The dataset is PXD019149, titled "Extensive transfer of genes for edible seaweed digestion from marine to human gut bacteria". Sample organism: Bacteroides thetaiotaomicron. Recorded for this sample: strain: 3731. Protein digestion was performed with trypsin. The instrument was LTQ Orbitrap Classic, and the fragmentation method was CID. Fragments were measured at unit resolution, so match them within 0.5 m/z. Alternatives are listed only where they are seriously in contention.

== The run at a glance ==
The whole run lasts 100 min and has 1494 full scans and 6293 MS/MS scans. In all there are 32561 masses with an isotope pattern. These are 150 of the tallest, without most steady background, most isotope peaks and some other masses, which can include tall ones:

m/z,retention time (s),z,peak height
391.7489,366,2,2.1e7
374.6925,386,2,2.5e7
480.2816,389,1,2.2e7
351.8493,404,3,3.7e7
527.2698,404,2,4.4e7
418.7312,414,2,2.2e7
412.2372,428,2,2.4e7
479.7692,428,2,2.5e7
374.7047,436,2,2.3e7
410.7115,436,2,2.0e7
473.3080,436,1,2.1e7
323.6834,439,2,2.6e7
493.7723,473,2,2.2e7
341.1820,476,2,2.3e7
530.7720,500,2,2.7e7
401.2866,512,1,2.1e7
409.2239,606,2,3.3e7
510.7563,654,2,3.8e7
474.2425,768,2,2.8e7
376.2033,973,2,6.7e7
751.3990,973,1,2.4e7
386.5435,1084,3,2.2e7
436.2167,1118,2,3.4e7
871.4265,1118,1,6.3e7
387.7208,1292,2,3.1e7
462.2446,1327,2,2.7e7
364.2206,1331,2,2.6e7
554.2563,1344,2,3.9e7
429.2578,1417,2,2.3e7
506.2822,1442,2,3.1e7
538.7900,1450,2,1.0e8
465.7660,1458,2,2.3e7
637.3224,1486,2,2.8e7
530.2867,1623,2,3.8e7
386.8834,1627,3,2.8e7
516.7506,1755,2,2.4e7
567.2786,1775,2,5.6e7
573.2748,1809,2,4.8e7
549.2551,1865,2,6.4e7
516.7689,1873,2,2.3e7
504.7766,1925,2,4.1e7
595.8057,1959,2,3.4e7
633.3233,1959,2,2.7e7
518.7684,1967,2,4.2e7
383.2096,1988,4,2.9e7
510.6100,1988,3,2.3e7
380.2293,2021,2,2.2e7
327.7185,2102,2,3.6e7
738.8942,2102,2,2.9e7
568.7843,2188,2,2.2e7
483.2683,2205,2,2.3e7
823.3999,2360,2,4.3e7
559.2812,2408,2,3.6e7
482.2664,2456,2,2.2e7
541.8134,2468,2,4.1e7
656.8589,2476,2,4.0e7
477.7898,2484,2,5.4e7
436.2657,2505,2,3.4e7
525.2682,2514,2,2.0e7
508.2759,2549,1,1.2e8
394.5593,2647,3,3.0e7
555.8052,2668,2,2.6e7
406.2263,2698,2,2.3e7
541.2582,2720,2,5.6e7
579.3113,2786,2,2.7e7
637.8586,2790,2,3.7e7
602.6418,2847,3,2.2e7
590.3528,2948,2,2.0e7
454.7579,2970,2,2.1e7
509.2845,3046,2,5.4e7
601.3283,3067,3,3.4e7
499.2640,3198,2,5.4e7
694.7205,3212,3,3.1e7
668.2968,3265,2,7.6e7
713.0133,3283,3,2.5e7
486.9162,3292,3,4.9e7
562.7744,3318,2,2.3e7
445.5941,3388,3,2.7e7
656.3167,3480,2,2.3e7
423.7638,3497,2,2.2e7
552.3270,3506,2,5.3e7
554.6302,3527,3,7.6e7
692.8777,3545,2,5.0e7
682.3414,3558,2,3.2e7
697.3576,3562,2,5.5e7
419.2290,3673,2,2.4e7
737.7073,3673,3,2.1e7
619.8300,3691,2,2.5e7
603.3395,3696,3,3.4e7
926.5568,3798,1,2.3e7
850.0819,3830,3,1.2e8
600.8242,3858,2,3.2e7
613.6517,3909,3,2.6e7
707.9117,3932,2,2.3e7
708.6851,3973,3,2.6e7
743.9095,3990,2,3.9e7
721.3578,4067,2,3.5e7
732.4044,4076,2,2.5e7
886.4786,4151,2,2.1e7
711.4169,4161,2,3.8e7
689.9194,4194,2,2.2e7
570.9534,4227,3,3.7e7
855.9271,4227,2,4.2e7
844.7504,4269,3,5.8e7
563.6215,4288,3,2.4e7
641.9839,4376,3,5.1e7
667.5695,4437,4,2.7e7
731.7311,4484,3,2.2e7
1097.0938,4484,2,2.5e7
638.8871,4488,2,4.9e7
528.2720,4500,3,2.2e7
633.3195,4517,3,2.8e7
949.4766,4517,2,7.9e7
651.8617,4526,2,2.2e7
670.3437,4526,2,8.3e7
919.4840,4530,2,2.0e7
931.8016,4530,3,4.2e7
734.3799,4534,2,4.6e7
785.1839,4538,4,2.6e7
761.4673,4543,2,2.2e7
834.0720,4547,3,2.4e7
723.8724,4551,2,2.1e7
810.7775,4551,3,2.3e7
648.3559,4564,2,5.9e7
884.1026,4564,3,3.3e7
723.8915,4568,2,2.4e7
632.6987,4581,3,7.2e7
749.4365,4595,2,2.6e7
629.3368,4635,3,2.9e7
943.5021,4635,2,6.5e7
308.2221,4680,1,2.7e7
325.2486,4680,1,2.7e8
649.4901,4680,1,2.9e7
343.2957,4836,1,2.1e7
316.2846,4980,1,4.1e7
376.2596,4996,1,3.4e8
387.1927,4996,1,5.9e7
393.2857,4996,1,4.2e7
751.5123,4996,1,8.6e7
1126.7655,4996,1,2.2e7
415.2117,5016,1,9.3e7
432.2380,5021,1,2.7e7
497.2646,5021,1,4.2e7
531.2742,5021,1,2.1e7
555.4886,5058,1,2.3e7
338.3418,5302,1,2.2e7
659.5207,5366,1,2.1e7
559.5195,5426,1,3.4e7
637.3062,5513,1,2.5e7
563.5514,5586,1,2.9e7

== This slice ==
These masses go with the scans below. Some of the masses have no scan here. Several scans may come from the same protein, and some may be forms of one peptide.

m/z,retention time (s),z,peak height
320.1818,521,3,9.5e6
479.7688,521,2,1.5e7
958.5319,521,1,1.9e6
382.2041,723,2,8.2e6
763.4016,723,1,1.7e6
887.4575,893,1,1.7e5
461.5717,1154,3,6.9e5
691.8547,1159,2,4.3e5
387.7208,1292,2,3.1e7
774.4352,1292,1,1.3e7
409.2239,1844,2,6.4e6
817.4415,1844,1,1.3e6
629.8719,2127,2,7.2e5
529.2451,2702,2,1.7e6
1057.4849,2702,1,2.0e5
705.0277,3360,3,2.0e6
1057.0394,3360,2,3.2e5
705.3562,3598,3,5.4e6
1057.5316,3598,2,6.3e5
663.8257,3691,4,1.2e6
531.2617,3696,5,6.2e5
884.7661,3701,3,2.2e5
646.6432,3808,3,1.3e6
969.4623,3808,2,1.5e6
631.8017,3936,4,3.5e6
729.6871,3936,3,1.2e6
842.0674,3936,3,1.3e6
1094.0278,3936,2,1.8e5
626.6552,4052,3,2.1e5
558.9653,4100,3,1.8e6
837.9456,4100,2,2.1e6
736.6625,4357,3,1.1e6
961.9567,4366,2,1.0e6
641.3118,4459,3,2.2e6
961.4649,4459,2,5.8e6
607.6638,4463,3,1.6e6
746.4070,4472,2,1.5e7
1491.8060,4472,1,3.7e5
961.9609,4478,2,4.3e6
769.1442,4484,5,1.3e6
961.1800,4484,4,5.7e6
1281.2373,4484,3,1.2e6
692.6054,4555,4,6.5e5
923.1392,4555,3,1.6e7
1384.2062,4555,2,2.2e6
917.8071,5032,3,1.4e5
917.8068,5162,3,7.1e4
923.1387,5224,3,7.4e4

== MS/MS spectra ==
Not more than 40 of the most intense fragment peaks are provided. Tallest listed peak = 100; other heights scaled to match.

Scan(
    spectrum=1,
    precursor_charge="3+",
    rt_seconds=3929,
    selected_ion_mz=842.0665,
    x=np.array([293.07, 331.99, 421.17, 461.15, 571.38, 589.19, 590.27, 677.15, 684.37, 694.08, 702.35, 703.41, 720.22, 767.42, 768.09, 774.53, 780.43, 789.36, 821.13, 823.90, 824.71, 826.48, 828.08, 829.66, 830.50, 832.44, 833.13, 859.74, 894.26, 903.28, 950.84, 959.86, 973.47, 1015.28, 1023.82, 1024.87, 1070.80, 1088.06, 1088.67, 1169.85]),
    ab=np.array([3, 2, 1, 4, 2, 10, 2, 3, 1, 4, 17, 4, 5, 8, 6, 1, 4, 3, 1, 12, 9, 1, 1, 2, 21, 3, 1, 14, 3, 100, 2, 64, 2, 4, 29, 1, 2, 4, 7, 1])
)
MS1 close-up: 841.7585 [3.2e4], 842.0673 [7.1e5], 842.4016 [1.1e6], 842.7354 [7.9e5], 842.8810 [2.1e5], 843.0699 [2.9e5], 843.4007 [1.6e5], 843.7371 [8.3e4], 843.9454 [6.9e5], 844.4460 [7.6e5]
Fragment assignments:
694.08  y12++
767.42  y13++
823.90  y14++
859.74  y15++
903.28  y16++
959.86  y17++
1023.82  y18++
1088.06  y19++
780.43  y20+++
720.22  b6
461.15  b4-H2O
589.19  b5-H2O
702.35  b6-H2O
789.36  b7-H2O
590.27  b5-H2O isotope
703.41  b6-H2O isotope
Top candidate: EGYEQISAIFTETADQEKEHAK
Conf.: fairly high, 90%
Source protein: Rubrerythrin (rbr, A0A0P0FUT1)

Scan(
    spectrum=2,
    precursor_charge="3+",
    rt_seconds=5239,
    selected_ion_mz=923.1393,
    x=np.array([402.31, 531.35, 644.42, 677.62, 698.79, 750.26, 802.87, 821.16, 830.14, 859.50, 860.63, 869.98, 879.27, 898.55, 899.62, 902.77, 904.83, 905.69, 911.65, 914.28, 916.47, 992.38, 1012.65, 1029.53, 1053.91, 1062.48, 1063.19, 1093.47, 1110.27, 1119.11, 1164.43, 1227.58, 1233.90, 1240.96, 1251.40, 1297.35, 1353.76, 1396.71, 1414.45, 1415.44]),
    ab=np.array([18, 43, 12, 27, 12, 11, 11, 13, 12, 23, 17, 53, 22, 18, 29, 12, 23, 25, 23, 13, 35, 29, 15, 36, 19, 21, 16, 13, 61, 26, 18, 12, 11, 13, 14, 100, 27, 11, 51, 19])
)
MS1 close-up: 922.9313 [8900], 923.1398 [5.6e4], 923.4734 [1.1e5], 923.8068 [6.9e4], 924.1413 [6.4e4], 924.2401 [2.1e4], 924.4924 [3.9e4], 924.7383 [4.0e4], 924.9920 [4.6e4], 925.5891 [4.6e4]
Fragment assignments:
402.31  y3
531.35  y4
644.42  y5
859.50  y7
916.47  y8
1029.53  y9
1353.76  y13
677.62  y13++
802.87  y15++
750.26  b7
879.27  b8
992.38  b9
1093.47  b10
1164.43  b11
1251.40  b12
1414.45  b13
869.98  b17++
1062.48  b21++
1119.11  b22++
1240.96  b24++
1297.35  b25++
898.55  y8-H2O
1396.71  b13-H2O
698.79  b13-H2O++
1110.27  b22-H2O++
1415.44  b13 isotope
Top candidate: FLEGGM(+15.99)VEITASYPAGVIGNTLENLR
Conf.: high, 99%
Source protein: Rubrerythrin (rbr, A0A0P0FUT1)

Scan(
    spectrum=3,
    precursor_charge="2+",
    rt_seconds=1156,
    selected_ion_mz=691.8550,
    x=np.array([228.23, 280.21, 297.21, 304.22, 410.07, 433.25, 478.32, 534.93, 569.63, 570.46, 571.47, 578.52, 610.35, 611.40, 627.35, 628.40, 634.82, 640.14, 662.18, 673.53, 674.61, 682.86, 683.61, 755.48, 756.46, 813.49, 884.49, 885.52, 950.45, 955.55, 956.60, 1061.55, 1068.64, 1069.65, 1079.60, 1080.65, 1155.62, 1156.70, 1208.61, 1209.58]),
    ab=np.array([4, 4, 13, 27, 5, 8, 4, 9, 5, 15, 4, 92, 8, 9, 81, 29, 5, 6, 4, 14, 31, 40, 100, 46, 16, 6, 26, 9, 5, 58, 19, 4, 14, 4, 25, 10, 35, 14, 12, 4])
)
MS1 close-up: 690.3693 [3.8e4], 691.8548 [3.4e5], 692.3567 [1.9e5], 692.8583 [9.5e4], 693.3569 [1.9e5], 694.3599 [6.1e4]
Fragment assignments:
304.22  y2
433.25  y3
570.46  y4
627.35  y5
755.48  y6
884.49  y7
955.55  y8
478.32  y8++
1068.64  y9
534.93  y9++
1155.62  y10
578.52  y10++
634.82  y11++
228.23  b2
628.40  b6
813.49  b8
950.45  b9
1079.60  b10
1208.61  b11
297.21  b3-H2O
611.40  b6-NH3
1061.55  b10-H2O
610.35  b6-H2O or y5-NH3
682.86  prec-H2O++
571.47  y4 isotope
885.52  y7 isotope
956.60  y8 isotope
1069.65  y9 isotope
1080.65  b10 isotope
1156.70  y10 isotope
1209.58  b11 isotope
Top candidate: NISIAEKGHEER
Conf.: high, 99%
Source protein: Rubrerythrin (rbr, A0A0P0FUT1)

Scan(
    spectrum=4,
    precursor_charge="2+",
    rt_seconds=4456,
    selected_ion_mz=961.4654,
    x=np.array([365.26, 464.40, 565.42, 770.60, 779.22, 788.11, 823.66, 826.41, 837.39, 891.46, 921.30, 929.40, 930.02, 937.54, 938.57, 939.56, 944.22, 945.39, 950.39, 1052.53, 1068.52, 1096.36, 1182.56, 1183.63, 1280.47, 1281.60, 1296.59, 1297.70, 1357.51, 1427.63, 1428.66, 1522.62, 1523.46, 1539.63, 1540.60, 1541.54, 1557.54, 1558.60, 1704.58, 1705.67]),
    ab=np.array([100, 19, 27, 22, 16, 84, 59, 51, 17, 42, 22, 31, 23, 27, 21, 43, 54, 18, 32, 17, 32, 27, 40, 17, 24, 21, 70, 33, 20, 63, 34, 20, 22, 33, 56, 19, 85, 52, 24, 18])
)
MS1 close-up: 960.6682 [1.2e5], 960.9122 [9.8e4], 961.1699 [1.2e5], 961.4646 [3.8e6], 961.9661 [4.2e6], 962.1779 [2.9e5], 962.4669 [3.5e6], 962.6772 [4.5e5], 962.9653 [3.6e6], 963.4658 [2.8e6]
Fragment assignments:
365.26  y3
464.40  y4
565.42  y5
826.41  y7
1068.52  y9
1182.56  y10
1296.59  y11
1427.63  y12
788.11  y13++
823.66  y14++
1096.36  b9
1357.51  b11
1557.54  b13
837.39  b7-NH3
950.39  b8-NH3
1539.63  b13-H2O
1183.63  y10 isotope
1297.70  y11 isotope
1428.66  y12 isotope
1558.60  b13 isotope
Top candidate: YLAFMNNIENM(+15.99)TVFAK
Conf.: high, 99%
Source protein: Rubrerythrin (rbr, A0A0P0FUT1)

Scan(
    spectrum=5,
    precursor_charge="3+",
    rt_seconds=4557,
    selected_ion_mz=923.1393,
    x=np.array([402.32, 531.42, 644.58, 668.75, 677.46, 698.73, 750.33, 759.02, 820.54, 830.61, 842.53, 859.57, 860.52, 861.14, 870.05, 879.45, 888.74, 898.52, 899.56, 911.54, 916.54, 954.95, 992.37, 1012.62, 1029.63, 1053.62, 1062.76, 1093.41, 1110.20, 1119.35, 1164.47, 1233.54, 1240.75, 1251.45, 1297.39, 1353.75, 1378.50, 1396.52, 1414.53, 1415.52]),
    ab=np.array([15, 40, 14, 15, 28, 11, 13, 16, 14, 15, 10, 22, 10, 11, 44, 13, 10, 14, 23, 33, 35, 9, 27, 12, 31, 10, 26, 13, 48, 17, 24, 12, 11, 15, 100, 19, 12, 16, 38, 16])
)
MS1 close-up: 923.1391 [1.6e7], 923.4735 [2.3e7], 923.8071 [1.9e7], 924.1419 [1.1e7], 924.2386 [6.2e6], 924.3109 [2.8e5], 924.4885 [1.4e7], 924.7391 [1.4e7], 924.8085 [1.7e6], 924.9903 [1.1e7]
The same precursor as scan 2, but 11 min earlier. Shared peaks include scan 2's y3, y4, y5, y7, y8, y9, y13 and y13++.
Fragment assignments:
402.32  y3
531.42  y4
644.58  y5
859.57  y7
916.54  y8
1029.63  y9
1353.75  y13
677.46  y13++
759.02  y14++
888.74  y17++
750.33  b7
879.45  b8
992.37  b9
1093.41  b10
1164.47  b11
1251.45  b12
1414.53  b13
820.54  b16++
870.05  b17++
954.95  b19++
1062.76  b21++
1119.35  b22++
1240.75  b24++
1297.39  b25++
842.53  y7-NH3
898.52  y8-H2O
899.56  y8-NH3
1233.54  b12-H2O
861.14  b17-H2O++
1053.62  b21-H2O++
1110.20  b22-H2O++
860.52  y7 isotope
1415.52  b13 isotope
Top candidate: FLEGGM(+15.99)VEITASYPAGVIGNTLENLR
Conf.: high, 99%
Source protein: Rubrerythrin (rbr, A0A0P0FUT1)

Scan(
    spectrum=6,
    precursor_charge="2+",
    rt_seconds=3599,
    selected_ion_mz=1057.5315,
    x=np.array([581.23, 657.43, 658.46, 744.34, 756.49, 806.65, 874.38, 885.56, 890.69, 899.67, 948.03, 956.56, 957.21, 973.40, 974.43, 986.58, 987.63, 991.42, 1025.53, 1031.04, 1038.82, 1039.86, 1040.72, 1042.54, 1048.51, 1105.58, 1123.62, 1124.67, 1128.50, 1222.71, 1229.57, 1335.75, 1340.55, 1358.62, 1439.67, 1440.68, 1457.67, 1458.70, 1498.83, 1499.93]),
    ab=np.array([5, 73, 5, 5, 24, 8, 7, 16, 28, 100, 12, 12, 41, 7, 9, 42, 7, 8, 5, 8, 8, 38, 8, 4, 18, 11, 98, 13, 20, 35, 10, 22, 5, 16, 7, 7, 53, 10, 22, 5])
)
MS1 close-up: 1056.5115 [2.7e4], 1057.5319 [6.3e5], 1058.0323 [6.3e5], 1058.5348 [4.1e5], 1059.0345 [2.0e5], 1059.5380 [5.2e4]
Fragment assignments:
657.43  y7
756.49  y8
885.56  y9
986.58  y10
1123.62  y11
1222.71  y12
1335.75  y13
1498.83  y14
806.65  y15++
899.67  y17++
957.21  y18++
991.42  b9
1128.50  b10
1229.57  b11
1358.62  b12
1457.67  b13
1105.58  y11-H2O
890.69  y17-H2O++
948.03  y18-H2O++
874.38  b8-H2O
973.40  b9-H2O
974.43  b9-NH3
1340.55  b12-H2O
1439.67  b13-H2O
1440.68  b13-NH3
1048.51  prec-H2O++
658.46  y7 isotope
987.63  y10 isotope
1124.67  y11 isotope
1458.70  b13 isotope
1499.93  y14 isotope
Top candidate: SNN(+0.98)GEIYLVHTEVPASLGGR
Conf.: fairly high, 85%
Alternative assignments: SN(+0.98)NGEIYLVHTEVPASLGGR - very low, 15%
The site of the modification is ambiguous.
Source protein: N-acetyltransferase (ERS852511_01678, A0A174LWC5)

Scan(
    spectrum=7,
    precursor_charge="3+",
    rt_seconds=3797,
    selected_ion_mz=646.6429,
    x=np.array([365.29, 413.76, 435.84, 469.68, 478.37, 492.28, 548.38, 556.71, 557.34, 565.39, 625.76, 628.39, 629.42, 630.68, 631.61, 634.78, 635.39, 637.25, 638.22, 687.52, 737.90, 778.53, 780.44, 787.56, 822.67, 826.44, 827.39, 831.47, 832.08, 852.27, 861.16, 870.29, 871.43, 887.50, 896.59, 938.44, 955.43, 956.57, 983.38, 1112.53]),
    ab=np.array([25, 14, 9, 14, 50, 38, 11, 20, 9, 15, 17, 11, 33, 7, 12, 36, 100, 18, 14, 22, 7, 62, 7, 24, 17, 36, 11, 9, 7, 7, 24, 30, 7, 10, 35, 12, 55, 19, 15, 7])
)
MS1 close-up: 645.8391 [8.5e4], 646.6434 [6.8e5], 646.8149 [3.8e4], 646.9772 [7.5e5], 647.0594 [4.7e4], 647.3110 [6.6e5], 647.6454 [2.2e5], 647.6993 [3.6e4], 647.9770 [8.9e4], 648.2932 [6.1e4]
Against scan 4, the neutral mass is about 15.99 Da heavier. Recurring here: scan 4's y3, y5 and y7. Moved by the same mass, divided by the ion's charge: scan 4's b9 to 1112.53, y14++ to 831.47.
Fragment assignments:
365.29  y3
565.39  y5
826.44  y7
413.76  y7++
955.43  y8
478.37  y8++
831.47  y14++
870.29  b7
435.84  b7++
983.38  b8
492.28  b8++
1112.53  b9
556.71  b9++
687.52  b11++
737.90  b12++
861.16  b14++
896.59  b15++
938.44  y8-NH3
778.53  b13-H2O++
827.39  y7 isotope
871.43  b7 isotope
956.57  y8 isotope
Top candidate: YLAFM(+15.99)NNIENM(+15.99)TVFAK
Conf.: fairly high, 90%
Source protein: Rubrerythrin (rbr, A0A0P0FUT1)

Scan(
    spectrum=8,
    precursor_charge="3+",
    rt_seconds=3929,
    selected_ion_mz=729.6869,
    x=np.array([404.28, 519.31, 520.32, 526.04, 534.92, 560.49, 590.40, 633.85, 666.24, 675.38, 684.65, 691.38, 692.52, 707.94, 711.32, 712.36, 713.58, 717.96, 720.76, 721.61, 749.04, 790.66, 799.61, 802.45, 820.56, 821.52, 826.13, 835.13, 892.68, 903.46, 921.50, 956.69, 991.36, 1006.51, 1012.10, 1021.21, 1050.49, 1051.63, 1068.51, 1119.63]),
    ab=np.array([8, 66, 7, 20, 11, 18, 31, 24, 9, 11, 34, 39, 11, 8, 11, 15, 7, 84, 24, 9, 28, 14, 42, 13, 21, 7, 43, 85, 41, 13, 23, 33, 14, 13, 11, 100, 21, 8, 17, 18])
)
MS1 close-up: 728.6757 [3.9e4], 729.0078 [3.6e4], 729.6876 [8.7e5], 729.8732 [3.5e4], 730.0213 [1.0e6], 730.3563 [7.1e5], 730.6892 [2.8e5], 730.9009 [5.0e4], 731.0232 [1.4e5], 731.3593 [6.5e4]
Fragment assignments:
404.28  y3
519.31  y4
590.40  y5
691.38  y6
921.50  y8
1068.51  y9
534.92  y9++
1006.51  b9
1119.63  b10
560.49  b10++
633.85  b11++
684.65  b12++
749.04  b13++
799.61  b14++
835.13  b15++
892.68  b16++
956.69  b17++
1021.21  b18++
802.45  y7-H2O
903.46  y8-H2O
1050.49  y9-H2O
675.38  b12-H2O++
826.13  b15-H2O++
1012.10  b18-H2O++
790.66  b14-H2O++ or y14++
820.56  y7 or a7
520.32  y4 isotope
692.52  y6 isotope
1051.63  y9-H2O isotope
Top candidate: KEGYEQISAIFTETADQEK
Conf.: high, 99%
Source protein: Rubrerythrin (rbr, A0A0P0FUT1)

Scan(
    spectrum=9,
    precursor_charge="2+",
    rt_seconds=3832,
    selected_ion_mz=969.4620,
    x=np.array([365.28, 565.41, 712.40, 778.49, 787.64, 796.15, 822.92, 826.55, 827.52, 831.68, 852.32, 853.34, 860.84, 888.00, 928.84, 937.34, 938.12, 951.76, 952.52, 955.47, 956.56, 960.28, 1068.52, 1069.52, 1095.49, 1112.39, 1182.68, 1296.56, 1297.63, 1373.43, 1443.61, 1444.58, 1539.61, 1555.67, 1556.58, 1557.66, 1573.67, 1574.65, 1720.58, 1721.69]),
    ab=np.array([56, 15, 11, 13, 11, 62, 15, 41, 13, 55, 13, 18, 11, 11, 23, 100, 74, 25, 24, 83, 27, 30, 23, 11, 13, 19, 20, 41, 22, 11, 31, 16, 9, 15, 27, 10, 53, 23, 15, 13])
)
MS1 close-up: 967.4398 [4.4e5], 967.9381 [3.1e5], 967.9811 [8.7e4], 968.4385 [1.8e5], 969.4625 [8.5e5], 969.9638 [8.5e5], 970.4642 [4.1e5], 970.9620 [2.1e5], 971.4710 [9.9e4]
The same neutral mass as scan 7, at another charge. The peaks in common include that scan's b9, y3, y5, y7, y8 and y14++.
Fragment assignments:
365.28  y3
565.41  y5
712.40  y6
826.55  y7
955.47  y8
1068.52  y9
1182.68  y10
1296.56  y11
1443.61  y12
796.15  y13++
831.68  y14++
888.00  y15++
1112.39  b9
1373.43  b11
1573.67  b13
1720.58  b14
852.32  b7-H2O
853.34  b7-NH3
1095.49  b9-NH3
1555.67  b13-H2O
1556.58  b13-NH3
960.28  prec-H2O++
827.52  y7 isotope
956.56  y8 isotope
1069.52  y9 isotope
1297.63  y11 isotope
1444.58  y12 isotope
1557.66  b13-NH3 isotope
1574.65  b13 isotope
1721.69  b14 isotope
Top candidate: YLAFM(+15.99)NNIENM(+15.99)TVFAK
Conf.: high, 99%
Source protein: Rubrerythrin (rbr, A0A0P0FUT1)

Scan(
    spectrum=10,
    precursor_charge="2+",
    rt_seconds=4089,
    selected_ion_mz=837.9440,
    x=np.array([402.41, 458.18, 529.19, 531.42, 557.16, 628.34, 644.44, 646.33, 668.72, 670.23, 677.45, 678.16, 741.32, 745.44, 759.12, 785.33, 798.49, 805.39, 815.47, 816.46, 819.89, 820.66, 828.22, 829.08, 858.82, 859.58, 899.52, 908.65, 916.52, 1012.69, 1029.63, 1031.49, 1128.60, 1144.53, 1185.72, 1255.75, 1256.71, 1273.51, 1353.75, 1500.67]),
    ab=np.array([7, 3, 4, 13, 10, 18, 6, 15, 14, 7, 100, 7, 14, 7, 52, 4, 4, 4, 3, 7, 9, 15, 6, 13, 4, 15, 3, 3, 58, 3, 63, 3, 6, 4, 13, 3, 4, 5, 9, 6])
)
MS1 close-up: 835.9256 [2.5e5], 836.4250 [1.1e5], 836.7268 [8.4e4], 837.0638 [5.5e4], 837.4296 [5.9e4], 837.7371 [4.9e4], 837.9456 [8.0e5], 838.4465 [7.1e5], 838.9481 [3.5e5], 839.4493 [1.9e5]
Against scan 2, this peptide measures about 1092.52 Da lighter. The peaks in common include scan 2's y3, y4, y5, y7, y8, y9, y13 and y13++.
Fragment assignments:
402.41  y3
531.42  y4
644.44  y5
745.44  y6
859.58  y7
916.52  y8
1029.63  y9
1128.60  y10
1185.72  y11
1353.75  y13
677.45  y13++
759.12  y14++
646.33  b7
816.46  b9
1031.49  b11
1144.53  b12
1500.67  b15
899.52  y8-NH3
1012.69  y9-NH3
529.19  b6-H2O
628.34  b7-H2O
741.32  b8-H2O
798.49  b9-H2O
1255.75  b13-H2O
829.08  prec-H2O++
Top candidate: ASYPAGVIGNTLENLR
Conf.: high, 99%
Source protein: Rubrerythrin (rbr, A0A0P0FUT1)

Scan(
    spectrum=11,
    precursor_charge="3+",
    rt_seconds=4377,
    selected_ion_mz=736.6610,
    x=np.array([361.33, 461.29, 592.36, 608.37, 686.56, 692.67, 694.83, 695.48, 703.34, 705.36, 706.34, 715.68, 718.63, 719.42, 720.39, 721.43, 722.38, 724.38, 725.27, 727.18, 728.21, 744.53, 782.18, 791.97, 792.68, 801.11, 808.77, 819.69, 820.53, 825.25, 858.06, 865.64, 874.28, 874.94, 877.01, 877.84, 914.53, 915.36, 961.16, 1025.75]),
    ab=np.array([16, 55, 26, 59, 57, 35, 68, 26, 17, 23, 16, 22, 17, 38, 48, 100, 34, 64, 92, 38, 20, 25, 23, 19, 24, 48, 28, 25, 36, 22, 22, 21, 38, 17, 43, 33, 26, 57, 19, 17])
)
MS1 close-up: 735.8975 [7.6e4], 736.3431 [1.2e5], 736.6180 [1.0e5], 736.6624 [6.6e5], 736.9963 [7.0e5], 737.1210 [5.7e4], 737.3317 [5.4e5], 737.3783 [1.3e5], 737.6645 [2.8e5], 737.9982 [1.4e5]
Fragment assignments: nothing assigned
Top candidate: none found

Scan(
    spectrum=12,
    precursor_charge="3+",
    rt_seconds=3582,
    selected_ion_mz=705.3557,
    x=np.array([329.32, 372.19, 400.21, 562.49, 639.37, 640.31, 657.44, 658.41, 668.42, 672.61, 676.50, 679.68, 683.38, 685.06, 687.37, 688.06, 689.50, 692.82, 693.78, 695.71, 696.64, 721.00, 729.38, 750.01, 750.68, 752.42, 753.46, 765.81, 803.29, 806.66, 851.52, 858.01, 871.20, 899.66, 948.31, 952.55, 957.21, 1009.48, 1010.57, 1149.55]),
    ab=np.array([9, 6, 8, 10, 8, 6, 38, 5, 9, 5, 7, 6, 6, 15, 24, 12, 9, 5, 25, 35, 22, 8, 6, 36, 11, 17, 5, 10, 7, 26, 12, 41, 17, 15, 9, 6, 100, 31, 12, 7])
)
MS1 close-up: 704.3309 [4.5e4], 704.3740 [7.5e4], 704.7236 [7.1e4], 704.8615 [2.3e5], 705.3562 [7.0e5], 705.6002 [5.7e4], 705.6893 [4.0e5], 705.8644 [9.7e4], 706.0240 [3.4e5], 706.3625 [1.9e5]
The same neutral mass as scan 6, in a different charge state and at about the same time. The peaks in common include scan 6's y7, y15++, y17++ and y18++.
Fragment assignments:
657.44  y7
329.32  y7++
562.49  y11++
668.42  y13++
750.01  y14++
806.66  y15++
871.20  y16++
899.66  y17++
957.21  y18++
676.50  y19+++
679.68  b12++
729.38  b13++
639.37  y7-H2O
658.41  y7 isotope
Top candidate: SNN(+0.98)GEIYLVHTEVPASLGGR
Conf.: fairly high, 85%
Source protein: N-acetyltransferase (ERS852511_01678, A0A174LWC5)

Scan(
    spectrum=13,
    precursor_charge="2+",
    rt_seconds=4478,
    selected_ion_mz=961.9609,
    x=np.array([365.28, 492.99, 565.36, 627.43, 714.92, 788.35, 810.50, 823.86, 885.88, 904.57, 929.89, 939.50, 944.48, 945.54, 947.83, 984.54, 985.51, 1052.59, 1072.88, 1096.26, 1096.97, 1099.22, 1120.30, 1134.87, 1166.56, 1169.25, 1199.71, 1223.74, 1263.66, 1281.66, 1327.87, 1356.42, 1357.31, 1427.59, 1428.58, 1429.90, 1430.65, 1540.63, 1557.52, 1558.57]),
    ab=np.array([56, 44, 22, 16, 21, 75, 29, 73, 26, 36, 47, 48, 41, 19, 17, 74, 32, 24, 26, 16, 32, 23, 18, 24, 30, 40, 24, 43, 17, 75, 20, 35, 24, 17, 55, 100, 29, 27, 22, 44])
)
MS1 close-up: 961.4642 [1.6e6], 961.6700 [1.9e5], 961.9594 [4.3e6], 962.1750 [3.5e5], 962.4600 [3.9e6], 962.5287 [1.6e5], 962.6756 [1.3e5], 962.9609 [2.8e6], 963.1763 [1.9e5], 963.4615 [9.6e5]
Relative to scan 4, the neutral mass is about 0.99 Da heavier. Shared peaks include that scan's y3, y5, y13++ and y14++.
Fragment assignments:
365.28  y3
565.36  y5
810.50  y7
939.50  y8
1052.59  y9
1166.56  y10
1281.66  y11
1428.58  y12
714.92  y12++
788.35  y13++
823.86  y14++
984.54  b8
1558.57  b13
1263.66  y11-H2O
1540.63  b13-H2O
985.51  b8 isotope
Top candidate: YLAFM(+15.99)N(+0.98)NIENMTVFAK
Conf.: medium, 80%
Alternative assignments: YLAFM(+15.99)NN(+0.98)IENMTVFAK - very low, 5%
The site of the modification is ambiguous.
Source protein: Rubrerythrin (rbr, A0A0P0FUT1)

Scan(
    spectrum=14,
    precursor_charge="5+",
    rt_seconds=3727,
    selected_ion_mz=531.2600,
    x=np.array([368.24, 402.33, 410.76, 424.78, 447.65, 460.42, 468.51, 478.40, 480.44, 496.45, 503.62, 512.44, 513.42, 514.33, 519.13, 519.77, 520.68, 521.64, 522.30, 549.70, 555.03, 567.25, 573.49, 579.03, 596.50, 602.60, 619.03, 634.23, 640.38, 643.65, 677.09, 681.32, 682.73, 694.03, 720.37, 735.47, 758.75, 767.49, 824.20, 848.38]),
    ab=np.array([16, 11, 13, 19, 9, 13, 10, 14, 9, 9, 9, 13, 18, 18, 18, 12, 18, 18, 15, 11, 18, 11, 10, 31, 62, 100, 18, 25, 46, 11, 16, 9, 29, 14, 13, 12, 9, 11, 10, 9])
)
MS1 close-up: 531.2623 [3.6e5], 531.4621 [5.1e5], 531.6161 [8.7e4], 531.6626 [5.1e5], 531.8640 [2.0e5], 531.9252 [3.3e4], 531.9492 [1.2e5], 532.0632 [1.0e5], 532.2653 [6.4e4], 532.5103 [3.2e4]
Relative to scan 1, the neutral mass is about 128.09 Da heavier. Shared peaks include that scan's y12++, y13++ and y14++. Shifted by that mass: that scan's b6 to 848.38 (b7 here).
Fragment assignments:
579.03  y10++
643.65  y11++
694.03  y12++
767.49  y13++
824.20  y14++
602.60  y16+++
640.38  y17+++
735.47  b6
368.24  b6++
848.38  b7
424.78  b7++
468.51  b8++
Top candidate: KEGYEQISAIFTETADQEKEHAK
Conf.: fairly high, 90%
Source protein: Rubrerythrin (rbr, A0A0P0FUT1)

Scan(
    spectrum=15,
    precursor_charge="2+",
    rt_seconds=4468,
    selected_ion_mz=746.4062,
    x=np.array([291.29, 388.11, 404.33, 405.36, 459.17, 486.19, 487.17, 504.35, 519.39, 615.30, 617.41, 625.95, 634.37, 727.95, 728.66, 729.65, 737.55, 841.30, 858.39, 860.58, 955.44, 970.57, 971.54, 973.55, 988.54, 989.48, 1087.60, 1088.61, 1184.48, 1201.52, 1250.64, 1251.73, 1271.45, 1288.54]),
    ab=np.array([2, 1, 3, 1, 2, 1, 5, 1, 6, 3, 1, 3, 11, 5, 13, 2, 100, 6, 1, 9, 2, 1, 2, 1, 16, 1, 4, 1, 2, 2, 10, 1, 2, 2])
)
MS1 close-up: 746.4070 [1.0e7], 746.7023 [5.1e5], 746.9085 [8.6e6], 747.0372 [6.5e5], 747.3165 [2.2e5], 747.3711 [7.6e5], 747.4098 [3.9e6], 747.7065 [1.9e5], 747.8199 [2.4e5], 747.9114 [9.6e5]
Fragment assignments:
291.29  y3
404.33  y4
519.39  y5
634.37  y6
860.58  y8
988.54  y9
1087.60  y10
1250.64  y11
625.95  y11++
973.55  b8
1201.52  b10
971.54  y9-NH3
487.17  b4-NH3
615.30  b5-NH3
841.30  b7-NH3
1184.48  b10-NH3
737.55  prec-H2O++
989.48  y9 isotope
1251.73  y11 isotope
Top candidate: QIYVQIIDDLSGK
Conf.: high, 99%
Source protein: Large ribosomal subunit protein uL18 (rplR, Q8A492)

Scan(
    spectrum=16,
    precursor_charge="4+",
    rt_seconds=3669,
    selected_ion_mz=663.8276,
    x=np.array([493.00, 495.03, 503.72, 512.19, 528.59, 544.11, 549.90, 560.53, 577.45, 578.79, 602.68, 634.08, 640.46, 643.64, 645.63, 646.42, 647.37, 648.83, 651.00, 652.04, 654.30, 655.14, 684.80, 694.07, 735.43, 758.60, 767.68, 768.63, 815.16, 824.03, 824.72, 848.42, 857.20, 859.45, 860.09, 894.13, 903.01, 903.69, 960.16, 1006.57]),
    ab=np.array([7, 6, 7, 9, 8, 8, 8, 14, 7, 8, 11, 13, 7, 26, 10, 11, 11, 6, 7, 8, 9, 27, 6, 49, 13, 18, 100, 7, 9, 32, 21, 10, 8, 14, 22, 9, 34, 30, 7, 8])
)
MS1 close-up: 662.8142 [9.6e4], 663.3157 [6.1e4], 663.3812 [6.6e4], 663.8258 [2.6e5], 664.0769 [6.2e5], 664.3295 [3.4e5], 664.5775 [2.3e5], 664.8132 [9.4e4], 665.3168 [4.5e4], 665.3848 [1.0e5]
The same neutral mass as scan 14, at another charge. Recurring here: that scan's b6, b7, y11++, y12++, y13++, y14++ and y16+++.
Fragment assignments:
493.00  y8++
528.59  y9++
643.64  y11++
694.07  y12++
767.68  y13++
512.19  y13+++
824.03  y14++
549.90  y14+++
859.45  y15++
903.01  y16++
602.68  y16+++
735.43  b6
848.42  b7
1006.57  b9
503.72  b9++
560.53  b10++
634.08  b11++
758.60  y13-H2O++
815.16  y14-H2O++
894.13  y16-H2O++
Top candidate: KEGYEQISAIFTETADQEKEHAK
Conf.: fairly high, 90%
Source protein: Rubrerythrin (rbr, A0A0P0FUT1)

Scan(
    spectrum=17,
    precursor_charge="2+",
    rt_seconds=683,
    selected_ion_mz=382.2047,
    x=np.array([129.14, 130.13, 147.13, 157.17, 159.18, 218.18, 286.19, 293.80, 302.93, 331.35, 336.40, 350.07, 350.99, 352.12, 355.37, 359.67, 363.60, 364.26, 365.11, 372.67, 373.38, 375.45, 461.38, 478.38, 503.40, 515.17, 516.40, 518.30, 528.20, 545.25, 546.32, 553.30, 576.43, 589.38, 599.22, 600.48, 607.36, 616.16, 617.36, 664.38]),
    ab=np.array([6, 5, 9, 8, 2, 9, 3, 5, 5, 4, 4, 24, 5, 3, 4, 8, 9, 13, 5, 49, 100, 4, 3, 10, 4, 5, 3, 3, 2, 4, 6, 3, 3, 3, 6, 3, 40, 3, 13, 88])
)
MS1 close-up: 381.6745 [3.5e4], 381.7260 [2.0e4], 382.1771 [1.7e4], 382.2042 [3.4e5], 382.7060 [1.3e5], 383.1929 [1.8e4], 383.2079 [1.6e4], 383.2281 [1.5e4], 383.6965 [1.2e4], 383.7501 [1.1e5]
Fragment assignments:
147.13  y1
218.18  y2
331.35  y3
478.38  y4
607.36  y5
664.38  y6
157.17  b2
286.19  b3
546.32  b5
617.36  b6
461.38  y4-NH3
528.20  b5-H2O
518.30  a5
373.38  prec-H2O++
Top candidate: VGEM(+15.99)IAK
Conf.: high, 99%
Source protein: Large ribosomal subunit protein uL18 (rplR, Q8A492)

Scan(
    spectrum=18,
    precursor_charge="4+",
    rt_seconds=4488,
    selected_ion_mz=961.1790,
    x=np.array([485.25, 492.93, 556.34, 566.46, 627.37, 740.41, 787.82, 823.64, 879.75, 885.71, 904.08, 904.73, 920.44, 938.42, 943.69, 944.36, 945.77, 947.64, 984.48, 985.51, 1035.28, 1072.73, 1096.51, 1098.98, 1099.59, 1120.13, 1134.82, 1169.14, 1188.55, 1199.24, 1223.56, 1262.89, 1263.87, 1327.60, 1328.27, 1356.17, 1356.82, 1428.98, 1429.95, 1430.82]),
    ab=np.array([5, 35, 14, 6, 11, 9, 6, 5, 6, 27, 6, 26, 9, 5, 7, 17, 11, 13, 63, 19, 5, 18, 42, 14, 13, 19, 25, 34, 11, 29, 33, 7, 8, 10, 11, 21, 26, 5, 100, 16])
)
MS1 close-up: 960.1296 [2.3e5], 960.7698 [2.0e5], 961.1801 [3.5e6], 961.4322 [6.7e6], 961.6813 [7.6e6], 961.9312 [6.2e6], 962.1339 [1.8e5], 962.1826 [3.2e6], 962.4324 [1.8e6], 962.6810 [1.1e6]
Fragment assignments:
485.25  y3
556.34  y4
627.37  y5
740.41  y6
984.48  y8
492.93  y8++
566.46  y9++
1188.55  y10
787.82  y13++
823.64  y14++
1134.82  b21++
1199.24  b22++
1262.89  b23++
1327.60  b24++
885.71  b24+++
1356.17  b25++
904.73  b25+++
1429.95  b26++
1072.73  b29+++
1096.51  b30+++
1120.13  b31+++
1169.14  b32+++
1223.56  b33+++
947.64  b17-H2O++ or b26-H2O+++
1098.98  b20++ or y19-H2O++
985.51  y8 isotope
Top candidate: AAAAGEHEEWSLDYPHFADVAEQEGFPM(+15.99)IAAM(+15.99)YR
Conf.: fairly high, 90%
Source protein: Rubrerythrin (rbr, A0A0P0FUT1)

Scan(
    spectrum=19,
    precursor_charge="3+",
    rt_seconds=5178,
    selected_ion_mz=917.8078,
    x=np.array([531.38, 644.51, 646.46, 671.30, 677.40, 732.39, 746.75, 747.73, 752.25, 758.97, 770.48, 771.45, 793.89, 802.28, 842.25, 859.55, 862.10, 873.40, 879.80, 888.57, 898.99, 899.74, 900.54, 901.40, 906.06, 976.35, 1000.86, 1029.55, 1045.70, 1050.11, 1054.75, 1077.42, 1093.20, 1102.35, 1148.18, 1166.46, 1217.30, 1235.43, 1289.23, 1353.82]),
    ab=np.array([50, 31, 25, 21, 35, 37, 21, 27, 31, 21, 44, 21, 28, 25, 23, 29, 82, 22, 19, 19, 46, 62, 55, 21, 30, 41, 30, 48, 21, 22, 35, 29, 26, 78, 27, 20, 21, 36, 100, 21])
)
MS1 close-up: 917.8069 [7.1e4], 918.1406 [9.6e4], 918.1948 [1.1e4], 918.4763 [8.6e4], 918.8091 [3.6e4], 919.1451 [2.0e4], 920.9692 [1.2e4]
Compared with scan 2, the neutral mass is about 15.99 Da lighter. Shared peaks include scan 2's y4, y5, y7, y9, y13 and y13++. Moved by the same mass, divided by the ion's charge: that scan's b9 to 976.35, b10 to 1077.42, b12 to 1235.43, b17++ to 862.10, b21++ to 1054.75.
Fragment assignments:
531.38  y4
644.51  y5
859.55  y7
1029.55  y9
1353.82  y13
677.40  y13++
758.97  y14++
802.28  y15++
888.57  y17++
976.35  b9
1077.42  b10
1235.43  b12
862.10  b17++
1054.75  b21++
1289.23  b25++
1050.11  y20-H2O++
1045.70  b21-H2O++
1166.46  b23-H2O++
Top candidate: FLEGGMVEITASYPAGVIGNTLENLR
Conf.: fairly high, 90%
Source protein: Rubrerythrin (rbr, A0A0P0FUT1)

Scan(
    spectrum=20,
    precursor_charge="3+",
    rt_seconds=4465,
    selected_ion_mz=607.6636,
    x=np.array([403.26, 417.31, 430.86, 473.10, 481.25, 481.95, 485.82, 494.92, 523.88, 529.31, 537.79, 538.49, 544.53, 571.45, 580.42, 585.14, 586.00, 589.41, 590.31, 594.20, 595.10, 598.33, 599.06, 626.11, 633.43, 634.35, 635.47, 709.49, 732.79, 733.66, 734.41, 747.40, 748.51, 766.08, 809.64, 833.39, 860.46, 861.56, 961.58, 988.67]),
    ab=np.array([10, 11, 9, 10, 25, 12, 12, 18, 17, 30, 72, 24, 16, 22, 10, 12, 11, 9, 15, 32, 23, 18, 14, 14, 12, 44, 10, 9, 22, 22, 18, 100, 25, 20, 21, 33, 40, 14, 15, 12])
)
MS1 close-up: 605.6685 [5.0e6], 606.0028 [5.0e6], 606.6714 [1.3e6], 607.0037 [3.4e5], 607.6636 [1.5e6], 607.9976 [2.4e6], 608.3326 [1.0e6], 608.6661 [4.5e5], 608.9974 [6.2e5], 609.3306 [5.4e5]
Against scan 15, the neutral mass is about 329.17 Da heavier. Shared peaks include scan 15's y6, y8, y9 and y11++.
Fragment assignments:
634.35  y6
747.40  y7
860.46  y8
430.86  y8++
988.67  y9
494.92  y9++
544.53  y10++
626.11  y11++
571.45  b5
734.41  b6
833.39  b7
417.31  b7++
961.58  b8
481.25  b8++
537.79  b9++
594.20  b10++
709.49  b12++
766.08  b13++
809.64  b14++
635.47  y6 isotope
748.51  y7 isotope
861.56  y8 isotope
Top candidate: SNKQIYVQIIDDLSGK
Conf.: high, 99%
Source protein: Large ribosomal subunit protein uL18 (rplR, Q8A492)

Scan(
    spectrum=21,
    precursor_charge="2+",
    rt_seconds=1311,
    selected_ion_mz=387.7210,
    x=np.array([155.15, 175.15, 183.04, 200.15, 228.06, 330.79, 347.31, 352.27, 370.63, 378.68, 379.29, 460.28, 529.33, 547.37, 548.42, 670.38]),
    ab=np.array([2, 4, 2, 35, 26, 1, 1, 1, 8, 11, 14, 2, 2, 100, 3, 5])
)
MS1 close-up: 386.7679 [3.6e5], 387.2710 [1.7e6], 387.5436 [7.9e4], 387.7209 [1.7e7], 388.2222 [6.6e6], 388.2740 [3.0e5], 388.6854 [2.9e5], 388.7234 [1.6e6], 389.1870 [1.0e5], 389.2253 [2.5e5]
Compared with scan 3, this peptide measures about 608.27 Da lighter. Recurring here: scan 3's b2. Moved by the same mass: that scan's y8 to 347.31 (y3 here), y9 to 460.28 (y4 here), y10 to 547.37 (y5 here).
Fragment assignments:
347.31  y3
460.28  y4
547.37  y5
228.06  b2
529.33  y5-H2O
200.15  a2
378.68  prec-H2O++
548.42  y5 isotope
Top candidate: NISIAEK
Conf.: high, 99%
Source protein: Rubrerythrin (rbr, A0A0P0FUT1)

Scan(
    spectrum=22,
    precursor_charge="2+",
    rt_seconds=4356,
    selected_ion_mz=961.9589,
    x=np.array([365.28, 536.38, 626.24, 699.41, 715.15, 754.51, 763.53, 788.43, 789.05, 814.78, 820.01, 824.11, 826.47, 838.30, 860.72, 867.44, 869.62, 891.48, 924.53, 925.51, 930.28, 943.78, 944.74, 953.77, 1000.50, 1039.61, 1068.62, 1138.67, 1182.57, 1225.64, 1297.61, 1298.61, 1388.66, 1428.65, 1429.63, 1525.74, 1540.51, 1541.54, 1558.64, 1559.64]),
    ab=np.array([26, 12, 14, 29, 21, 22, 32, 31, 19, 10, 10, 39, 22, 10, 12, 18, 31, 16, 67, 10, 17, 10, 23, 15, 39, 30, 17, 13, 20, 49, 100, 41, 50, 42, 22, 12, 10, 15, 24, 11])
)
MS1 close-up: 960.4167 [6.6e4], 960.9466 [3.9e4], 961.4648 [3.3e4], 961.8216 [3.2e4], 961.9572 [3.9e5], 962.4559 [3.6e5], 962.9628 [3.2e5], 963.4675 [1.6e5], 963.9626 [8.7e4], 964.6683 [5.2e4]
Relative to scan 4, the neutral mass is about 0.99 Da heavier. Recurring here: that scan's y3, y7, y9, y10, y13++ and y14++.
Fragment assignments:
365.28  y3
826.47  y7
1068.62  y9
1182.57  y10
1297.61  y11
1428.65  y12
715.15  y12++
788.43  y13++
824.11  y14++
626.24  b5
1558.64  b13
838.30  b7-NH3
953.77  prec-NH3++
1298.61  y11 isotope
1429.63  y12 isotope
1559.64  b13 isotope
Top candidate: YLAFMN(+0.98)NIENM(+15.99)TVFAK
Conf.: fairly high, 90%
Alternative assignments: YLAFMNN(+0.98)IENM(+15.99)TVFAK - very low, 5%
The site of the modification is ambiguous.
Source protein: Rubrerythrin (rbr, A0A0P0FUT1)

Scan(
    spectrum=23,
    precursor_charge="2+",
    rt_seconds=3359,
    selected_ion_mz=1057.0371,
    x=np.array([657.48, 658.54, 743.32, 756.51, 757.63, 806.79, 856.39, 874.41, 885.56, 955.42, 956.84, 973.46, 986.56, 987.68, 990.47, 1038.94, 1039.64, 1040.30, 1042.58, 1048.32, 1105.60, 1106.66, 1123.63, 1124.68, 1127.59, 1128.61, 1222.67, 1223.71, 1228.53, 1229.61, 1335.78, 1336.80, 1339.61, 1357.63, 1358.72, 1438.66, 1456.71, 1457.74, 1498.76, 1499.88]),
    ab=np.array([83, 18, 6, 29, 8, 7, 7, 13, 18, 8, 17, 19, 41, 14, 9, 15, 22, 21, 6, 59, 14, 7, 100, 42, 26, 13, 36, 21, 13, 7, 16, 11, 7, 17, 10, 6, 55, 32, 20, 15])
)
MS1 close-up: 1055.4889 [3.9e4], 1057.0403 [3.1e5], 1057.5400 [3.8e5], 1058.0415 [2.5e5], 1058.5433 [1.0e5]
Against scan 12, this peptide measures about 0.99 Da lighter. The peaks in common include that scan's y7, y15++ and y18++.
Fragment assignments:
657.48  y7
756.51  y8
885.56  y9
986.56  y10
1123.63  y11
1222.67  y12
1335.78  y13
1498.76  y14
806.79  y15++
956.84  y18++
990.47  b9
1127.59  b10
1228.53  b11
1357.63  b12
1456.71  b13
856.39  b16++
1105.60  y11-H2O
874.41  b8-NH3
973.46  b9-NH3
1339.61  b12-H2O
1438.66  b13-H2O
1048.32  prec-H2O++
658.54  y7 isotope
757.63  y8 isotope
987.68  y10 isotope
1124.68  y11 isotope
1128.61  b10 isotope
1223.71  y12 isotope
1229.61  b11 isotope
1336.80  y13 isotope
1358.72  b12 isotope
1457.74  b13 isotope
1499.88  y14 isotope
Top candidate: SNNGEIYLVHTEVPASLGGR
Conf.: high, 99%
Source protein: N-acetyltransferase (ERS852511_01678, A0A174LWC5)

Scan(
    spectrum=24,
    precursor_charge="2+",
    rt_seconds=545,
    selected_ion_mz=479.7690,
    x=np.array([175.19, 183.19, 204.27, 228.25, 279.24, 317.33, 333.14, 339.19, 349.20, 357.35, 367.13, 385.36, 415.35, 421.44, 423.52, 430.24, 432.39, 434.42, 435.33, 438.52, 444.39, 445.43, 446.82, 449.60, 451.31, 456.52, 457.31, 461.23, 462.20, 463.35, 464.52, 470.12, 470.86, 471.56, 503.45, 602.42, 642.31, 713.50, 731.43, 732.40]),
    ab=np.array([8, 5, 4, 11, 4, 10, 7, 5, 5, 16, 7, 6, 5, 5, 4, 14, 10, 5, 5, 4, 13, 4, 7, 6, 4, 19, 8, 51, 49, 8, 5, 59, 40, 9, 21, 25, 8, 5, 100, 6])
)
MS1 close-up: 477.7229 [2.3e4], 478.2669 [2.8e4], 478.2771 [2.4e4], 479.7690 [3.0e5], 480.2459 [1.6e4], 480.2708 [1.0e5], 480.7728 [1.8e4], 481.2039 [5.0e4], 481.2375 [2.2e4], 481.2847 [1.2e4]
Fragment assignments:
175.19  y1
317.33  y3
432.39  y4
503.45  y5
602.42  y6
731.43  y7
430.24  y8++
228.25  b2
357.35  b3
456.52  b4
642.31  b6
415.35  y4-NH3
438.52  b4-H2O
470.86  prec-H2O++
732.40  y7 isotope
Top candidate: VKEVADAAR
Conf.: high, 99%
Source protein: Large ribosomal subunit protein uL18 (rplR, Q8A492)

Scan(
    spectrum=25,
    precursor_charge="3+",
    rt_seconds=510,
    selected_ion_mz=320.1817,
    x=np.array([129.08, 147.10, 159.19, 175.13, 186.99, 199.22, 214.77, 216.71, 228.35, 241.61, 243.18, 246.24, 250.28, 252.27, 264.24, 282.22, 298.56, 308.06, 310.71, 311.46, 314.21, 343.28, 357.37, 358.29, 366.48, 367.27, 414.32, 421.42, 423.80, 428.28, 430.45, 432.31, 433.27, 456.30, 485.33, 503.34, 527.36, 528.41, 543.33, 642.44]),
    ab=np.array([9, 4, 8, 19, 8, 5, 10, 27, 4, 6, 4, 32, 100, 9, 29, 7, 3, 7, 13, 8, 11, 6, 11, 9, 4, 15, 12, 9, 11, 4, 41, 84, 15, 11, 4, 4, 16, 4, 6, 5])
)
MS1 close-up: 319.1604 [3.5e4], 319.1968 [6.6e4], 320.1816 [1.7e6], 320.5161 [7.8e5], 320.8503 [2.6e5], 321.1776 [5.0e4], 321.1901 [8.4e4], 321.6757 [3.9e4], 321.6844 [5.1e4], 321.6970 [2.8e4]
The same neutral mass as scan 24, in a different charge state. Recurring here: that scan's b2, b4, b6, y1, y4, y5 and y8++.
Fragment assignments:
175.13  y1
246.24  y2
159.19  y3++
432.31  y4
216.71  y4++
503.34  y5
252.27  y5++
366.48  y7++
430.45  y8++
228.35  b2
456.30  b4
527.36  b5
264.24  b5++
642.44  b6
485.33  y5-H2O
243.18  y5-H2O++
421.42  y8-H2O++
314.21  prec-H2O+++
433.27  y4 isotope
528.41  b5 isotope
Top candidate: VKEVADAAR
Conf.: high, 99%
Source protein: Large ribosomal subunit protein uL18 (rplR, Q8A492)

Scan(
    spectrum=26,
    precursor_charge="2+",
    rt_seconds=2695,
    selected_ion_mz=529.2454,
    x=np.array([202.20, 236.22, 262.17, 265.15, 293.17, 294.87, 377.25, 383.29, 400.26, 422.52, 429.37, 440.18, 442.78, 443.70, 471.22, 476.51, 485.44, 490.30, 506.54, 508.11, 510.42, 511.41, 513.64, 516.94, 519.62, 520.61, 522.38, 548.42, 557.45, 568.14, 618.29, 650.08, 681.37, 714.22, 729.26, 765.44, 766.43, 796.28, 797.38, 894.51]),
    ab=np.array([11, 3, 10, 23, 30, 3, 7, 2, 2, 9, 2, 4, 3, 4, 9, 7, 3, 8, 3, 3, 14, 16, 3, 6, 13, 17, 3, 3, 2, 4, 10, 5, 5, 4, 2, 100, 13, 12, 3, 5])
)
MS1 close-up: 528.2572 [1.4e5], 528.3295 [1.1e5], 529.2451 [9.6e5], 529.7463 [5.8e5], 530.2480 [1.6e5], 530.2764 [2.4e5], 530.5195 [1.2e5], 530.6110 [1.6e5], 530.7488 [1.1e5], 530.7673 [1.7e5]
Fragment assignments:
262.17  y2
377.25  y3
490.30  y4
618.29  y5
765.44  y6
383.29  y6++
293.17  b2
440.18  b3
568.14  b4
681.37  b5
796.28  b6
265.15  a2
520.61  prec-H2O++
766.43  y6 isotope
797.38  b6 isotope
Top candidate: YEFQIDDK
Conf.: high, 99%
Source protein: N-acetyltransferase (ERS852511_01678, A0A174LWC5)

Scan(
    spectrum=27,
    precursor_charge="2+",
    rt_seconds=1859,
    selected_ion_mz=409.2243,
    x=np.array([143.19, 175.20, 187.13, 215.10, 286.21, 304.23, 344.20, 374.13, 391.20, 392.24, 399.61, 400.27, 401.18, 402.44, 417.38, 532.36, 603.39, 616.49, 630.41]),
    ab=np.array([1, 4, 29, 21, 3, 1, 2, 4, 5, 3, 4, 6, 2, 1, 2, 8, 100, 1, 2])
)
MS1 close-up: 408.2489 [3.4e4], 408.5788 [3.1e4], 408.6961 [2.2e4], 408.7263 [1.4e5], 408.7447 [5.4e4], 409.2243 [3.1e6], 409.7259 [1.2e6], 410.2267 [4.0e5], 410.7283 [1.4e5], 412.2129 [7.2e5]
Fragment assignments:
175.20  y1
304.23  y2
417.38  y3
532.36  y4
603.39  y5
215.10  b2
187.13  a2
Top candidate: TLADIER
Conf.: high, 99%
Source protein: N-acetyltransferase (ERS852511_01678, A0A174LWC5)

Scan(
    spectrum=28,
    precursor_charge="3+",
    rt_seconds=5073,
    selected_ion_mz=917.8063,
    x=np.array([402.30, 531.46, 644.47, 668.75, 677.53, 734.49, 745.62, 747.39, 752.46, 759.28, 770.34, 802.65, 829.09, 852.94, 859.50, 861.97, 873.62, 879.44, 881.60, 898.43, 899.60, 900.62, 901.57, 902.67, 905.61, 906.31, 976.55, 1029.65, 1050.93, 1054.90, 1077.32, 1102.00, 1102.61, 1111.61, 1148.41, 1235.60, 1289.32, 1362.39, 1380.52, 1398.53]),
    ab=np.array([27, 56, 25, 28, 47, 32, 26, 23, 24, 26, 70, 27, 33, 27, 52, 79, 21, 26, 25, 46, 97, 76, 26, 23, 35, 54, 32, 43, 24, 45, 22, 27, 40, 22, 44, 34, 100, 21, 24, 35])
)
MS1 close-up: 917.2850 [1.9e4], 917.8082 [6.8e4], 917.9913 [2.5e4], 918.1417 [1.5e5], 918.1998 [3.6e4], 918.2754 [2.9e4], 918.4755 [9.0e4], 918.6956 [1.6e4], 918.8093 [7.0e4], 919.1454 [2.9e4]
The same precursor as scan 19, but 2 min earlier. The peaks in common include that scan's b25++, y4, y5, y7, y9, y13++, y14++ and y15++.
Fragment assignments:
402.30  y3
531.46  y4
644.47  y5
745.62  y6
859.50  y7
1029.65  y9
677.53  y13++
759.28  y14++
802.65  y15++
734.49  b7
976.55  b9
1148.41  b11
1235.60  b12
1398.53  b13
861.97  b17++
1054.90  b21++
1289.32  b25++
879.44  y17-H2O++
852.94  b17-H2O++
1102.00  b22-H2O++
668.75  y13-H2O++ or y13-NH3++
Top candidate: FLEGGMVEITASYPAGVIGNTLENLR
Conf.: fairly high, 90%
Source protein: Rubrerythrin (rbr, A0A0P0FUT1)

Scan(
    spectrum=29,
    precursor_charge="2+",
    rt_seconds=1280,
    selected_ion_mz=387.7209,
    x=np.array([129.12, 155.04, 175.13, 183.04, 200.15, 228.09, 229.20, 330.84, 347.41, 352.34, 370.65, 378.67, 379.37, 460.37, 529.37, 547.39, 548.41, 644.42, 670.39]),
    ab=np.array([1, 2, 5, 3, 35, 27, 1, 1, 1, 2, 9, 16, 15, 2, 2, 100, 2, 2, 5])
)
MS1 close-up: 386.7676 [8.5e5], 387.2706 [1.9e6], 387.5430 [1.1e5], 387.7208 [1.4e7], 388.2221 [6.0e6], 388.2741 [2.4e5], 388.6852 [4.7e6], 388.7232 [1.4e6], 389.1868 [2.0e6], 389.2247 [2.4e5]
The same precursor as scan 21. The peaks in common include that scan's b2, y4 and y5.
Fragment assignments:
460.37  y4
547.39  y5
228.09  b2
200.15  a2
378.67  prec-H2O++
548.41  y5 isotope
Top candidate: NISIAEK
Conf.: high, 99%
Source protein: Rubrerythrin (rbr, A0A0P0FUT1)

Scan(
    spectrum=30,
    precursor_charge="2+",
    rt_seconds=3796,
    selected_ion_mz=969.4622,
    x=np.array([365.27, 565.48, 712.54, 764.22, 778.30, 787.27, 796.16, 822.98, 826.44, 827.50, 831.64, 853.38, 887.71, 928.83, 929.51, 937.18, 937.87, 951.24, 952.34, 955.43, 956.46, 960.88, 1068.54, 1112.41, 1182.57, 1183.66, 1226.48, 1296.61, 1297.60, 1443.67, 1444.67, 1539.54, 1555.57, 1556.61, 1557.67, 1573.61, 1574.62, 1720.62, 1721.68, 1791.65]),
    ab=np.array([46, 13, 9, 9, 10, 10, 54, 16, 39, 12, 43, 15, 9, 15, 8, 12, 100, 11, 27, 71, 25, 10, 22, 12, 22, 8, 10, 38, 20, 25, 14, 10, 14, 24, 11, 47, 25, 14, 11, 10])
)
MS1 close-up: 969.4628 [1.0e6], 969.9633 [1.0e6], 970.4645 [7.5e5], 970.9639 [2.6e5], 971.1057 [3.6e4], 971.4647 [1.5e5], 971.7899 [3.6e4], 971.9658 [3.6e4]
Same precursor as scan 9. Recurring here: scan 9's y7, y8, y9, y10, y11, y12, y13++ and y14++.
Fragment assignments:
365.27  y3
565.48  y5
712.54  y6
826.44  y7
955.43  y8
1068.54  y9
1182.57  y10
1296.61  y11
1443.67  y12
796.16  y13++
831.64  y14++
1112.41  b9
1226.48  b10
1573.61  b13
1720.62  b14
853.38  b7-NH3
1556.61  b13-NH3
827.50  y7 isotope
956.46  y8 isotope
1183.66  y10 isotope
1297.60  y11 isotope
1444.67  y12 isotope
1557.67  b13-NH3 isotope
1574.62  b13 isotope
1721.68  b14 isotope
Top candidate: YLAFM(+15.99)NNIENM(+15.99)TVFAK
Conf.: high, 99%
Source protein: Rubrerythrin (rbr, A0A0P0FUT1)

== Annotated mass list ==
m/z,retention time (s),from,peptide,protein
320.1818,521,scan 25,VKEVADAAR,rplR
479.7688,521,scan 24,VKEVADAAR,rplR
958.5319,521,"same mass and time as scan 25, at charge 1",VKEVADAAR,rplR
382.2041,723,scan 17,VGEM(+15.99)IAK,rplR
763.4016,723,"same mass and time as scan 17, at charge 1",VGEM(+15.99)IAK,rplR
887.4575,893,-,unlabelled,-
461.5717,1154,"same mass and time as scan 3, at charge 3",NISIAEKGHEER,rbr
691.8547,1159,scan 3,NISIAEKGHEER,rbr
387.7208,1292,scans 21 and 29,NISIAEK,rbr
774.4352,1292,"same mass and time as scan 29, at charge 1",NISIAEK,rbr
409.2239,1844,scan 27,TLADIER,N-acetyltransferase (A0A174LWC5)
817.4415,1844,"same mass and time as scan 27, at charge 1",TLADIER,N-acetyltransferase (A0A174LWC5)
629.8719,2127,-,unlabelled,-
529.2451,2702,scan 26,YEFQIDDK,N-acetyltransferase (A0A174LWC5)
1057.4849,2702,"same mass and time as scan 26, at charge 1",YEFQIDDK,N-acetyltransferase (A0A174LWC5)
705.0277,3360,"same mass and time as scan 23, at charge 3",SNNGEIYLVHTEVPASLGGR,N-acetyltransferase (A0A174LWC5)
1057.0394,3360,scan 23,SNNGEIYLVHTEVPASLGGR,N-acetyltransferase (A0A174LWC5)
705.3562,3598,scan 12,SNN(+0.98)GEIYLVHTEVPASLGGR,N-acetyltransferase (A0A174LWC5)
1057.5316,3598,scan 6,SNN(+0.98)GEIYLVHTEVPASLGGR (site uncertain),N-acetyltransferase (A0A174LWC5)
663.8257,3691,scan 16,KEGYEQISAIFTETADQEKEHAK,rbr
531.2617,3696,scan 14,KEGYEQISAIFTETADQEKEHAK,rbr
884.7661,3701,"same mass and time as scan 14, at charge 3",KEGYEQISAIFTETADQEKEHAK,rbr
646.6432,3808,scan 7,YLAFM(+15.99)NNIENM(+15.99)TVFAK,rbr
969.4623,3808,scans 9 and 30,YLAFM(+15.99)NNIENM(+15.99)TVFAK,rbr
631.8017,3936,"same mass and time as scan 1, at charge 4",EGYEQISAIFTETADQEKEHAK,rbr
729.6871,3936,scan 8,KEGYEQISAIFTETADQEK,rbr
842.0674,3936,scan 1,EGYEQISAIFTETADQEKEHAK,rbr
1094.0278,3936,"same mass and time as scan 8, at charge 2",KEGYEQISAIFTETADQEK,rbr
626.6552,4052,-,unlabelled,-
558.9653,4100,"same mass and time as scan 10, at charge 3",ASYPAGVIGNTLENLR,rbr
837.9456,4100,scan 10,ASYPAGVIGNTLENLR,rbr
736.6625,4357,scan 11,unlabelled,-
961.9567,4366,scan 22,YLAFMN(+0.98)NIENM(+15.99)TVFAK (site uncertain),rbr
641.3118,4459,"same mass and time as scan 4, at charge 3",YLAFMNNIENM(+15.99)TVFAK,rbr
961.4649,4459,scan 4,YLAFMNNIENM(+15.99)TVFAK,rbr
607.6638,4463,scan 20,SNKQIYVQIIDDLSGK,rplR
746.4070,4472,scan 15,QIYVQIIDDLSGK,rplR
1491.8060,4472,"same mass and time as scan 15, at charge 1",QIYVQIIDDLSGK,rplR
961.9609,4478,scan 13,YLAFM(+15.99)N(+0.98)NIENMTVFAK (site uncertain),rbr
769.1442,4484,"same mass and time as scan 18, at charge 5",AAAAGEHEEWSLDYPHFADVAEQEGFPM(+15.99)IAAM(+15.99)YR,rbr
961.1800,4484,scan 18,AAAAGEHEEWSLDYPHFADVAEQEGFPM(+15.99)IAAM(+15.99)YR,rbr
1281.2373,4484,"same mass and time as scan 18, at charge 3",AAAAGEHEEWSLDYPHFADVAEQEGFPM(+15.99)IAAM(+15.99)YR,rbr
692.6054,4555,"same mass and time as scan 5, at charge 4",FLEGGM(+15.99)VEITASYPAGVIGNTLENLR,rbr
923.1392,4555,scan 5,FLEGGM(+15.99)VEITASYPAGVIGNTLENLR,rbr
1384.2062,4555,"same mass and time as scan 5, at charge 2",FLEGGM(+15.99)VEITASYPAGVIGNTLENLR,rbr
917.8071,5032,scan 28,FLEGGMVEITASYPAGVIGNTLENLR,rbr
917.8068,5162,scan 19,FLEGGMVEITASYPAGVIGNTLENLR,rbr
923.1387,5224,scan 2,FLEGGM(+15.99)VEITASYPAGVIGNTLENLR,rbr

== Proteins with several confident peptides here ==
- Scans 1, 2, 3, 4, 5, 7, 8, 9, 10, 13, 14, 16, 18, 19, 21, 22, 28, 29 and 30: 9 peptides of Rubrerythrin (rbr, A0A0P0FUT1). These scans cover residues 37-59 and 64-151 of its 192 residues.
- Scans 6, 12, 23, 26 and 27: 3 peptides of N-acetyltransferase (ERS852511_01678, A0A174LWC5). These scans cover residues 16-23, 32-51 and 61-67 of its 100 residues.
- Scans 15, 17, 20, 24 and 25: 4 peptides of Large ribosomal subunit protein uL18 (rplR, Q8A492). These scans cover residues 33-48, 71-77 and 100-108 of its 114 residues.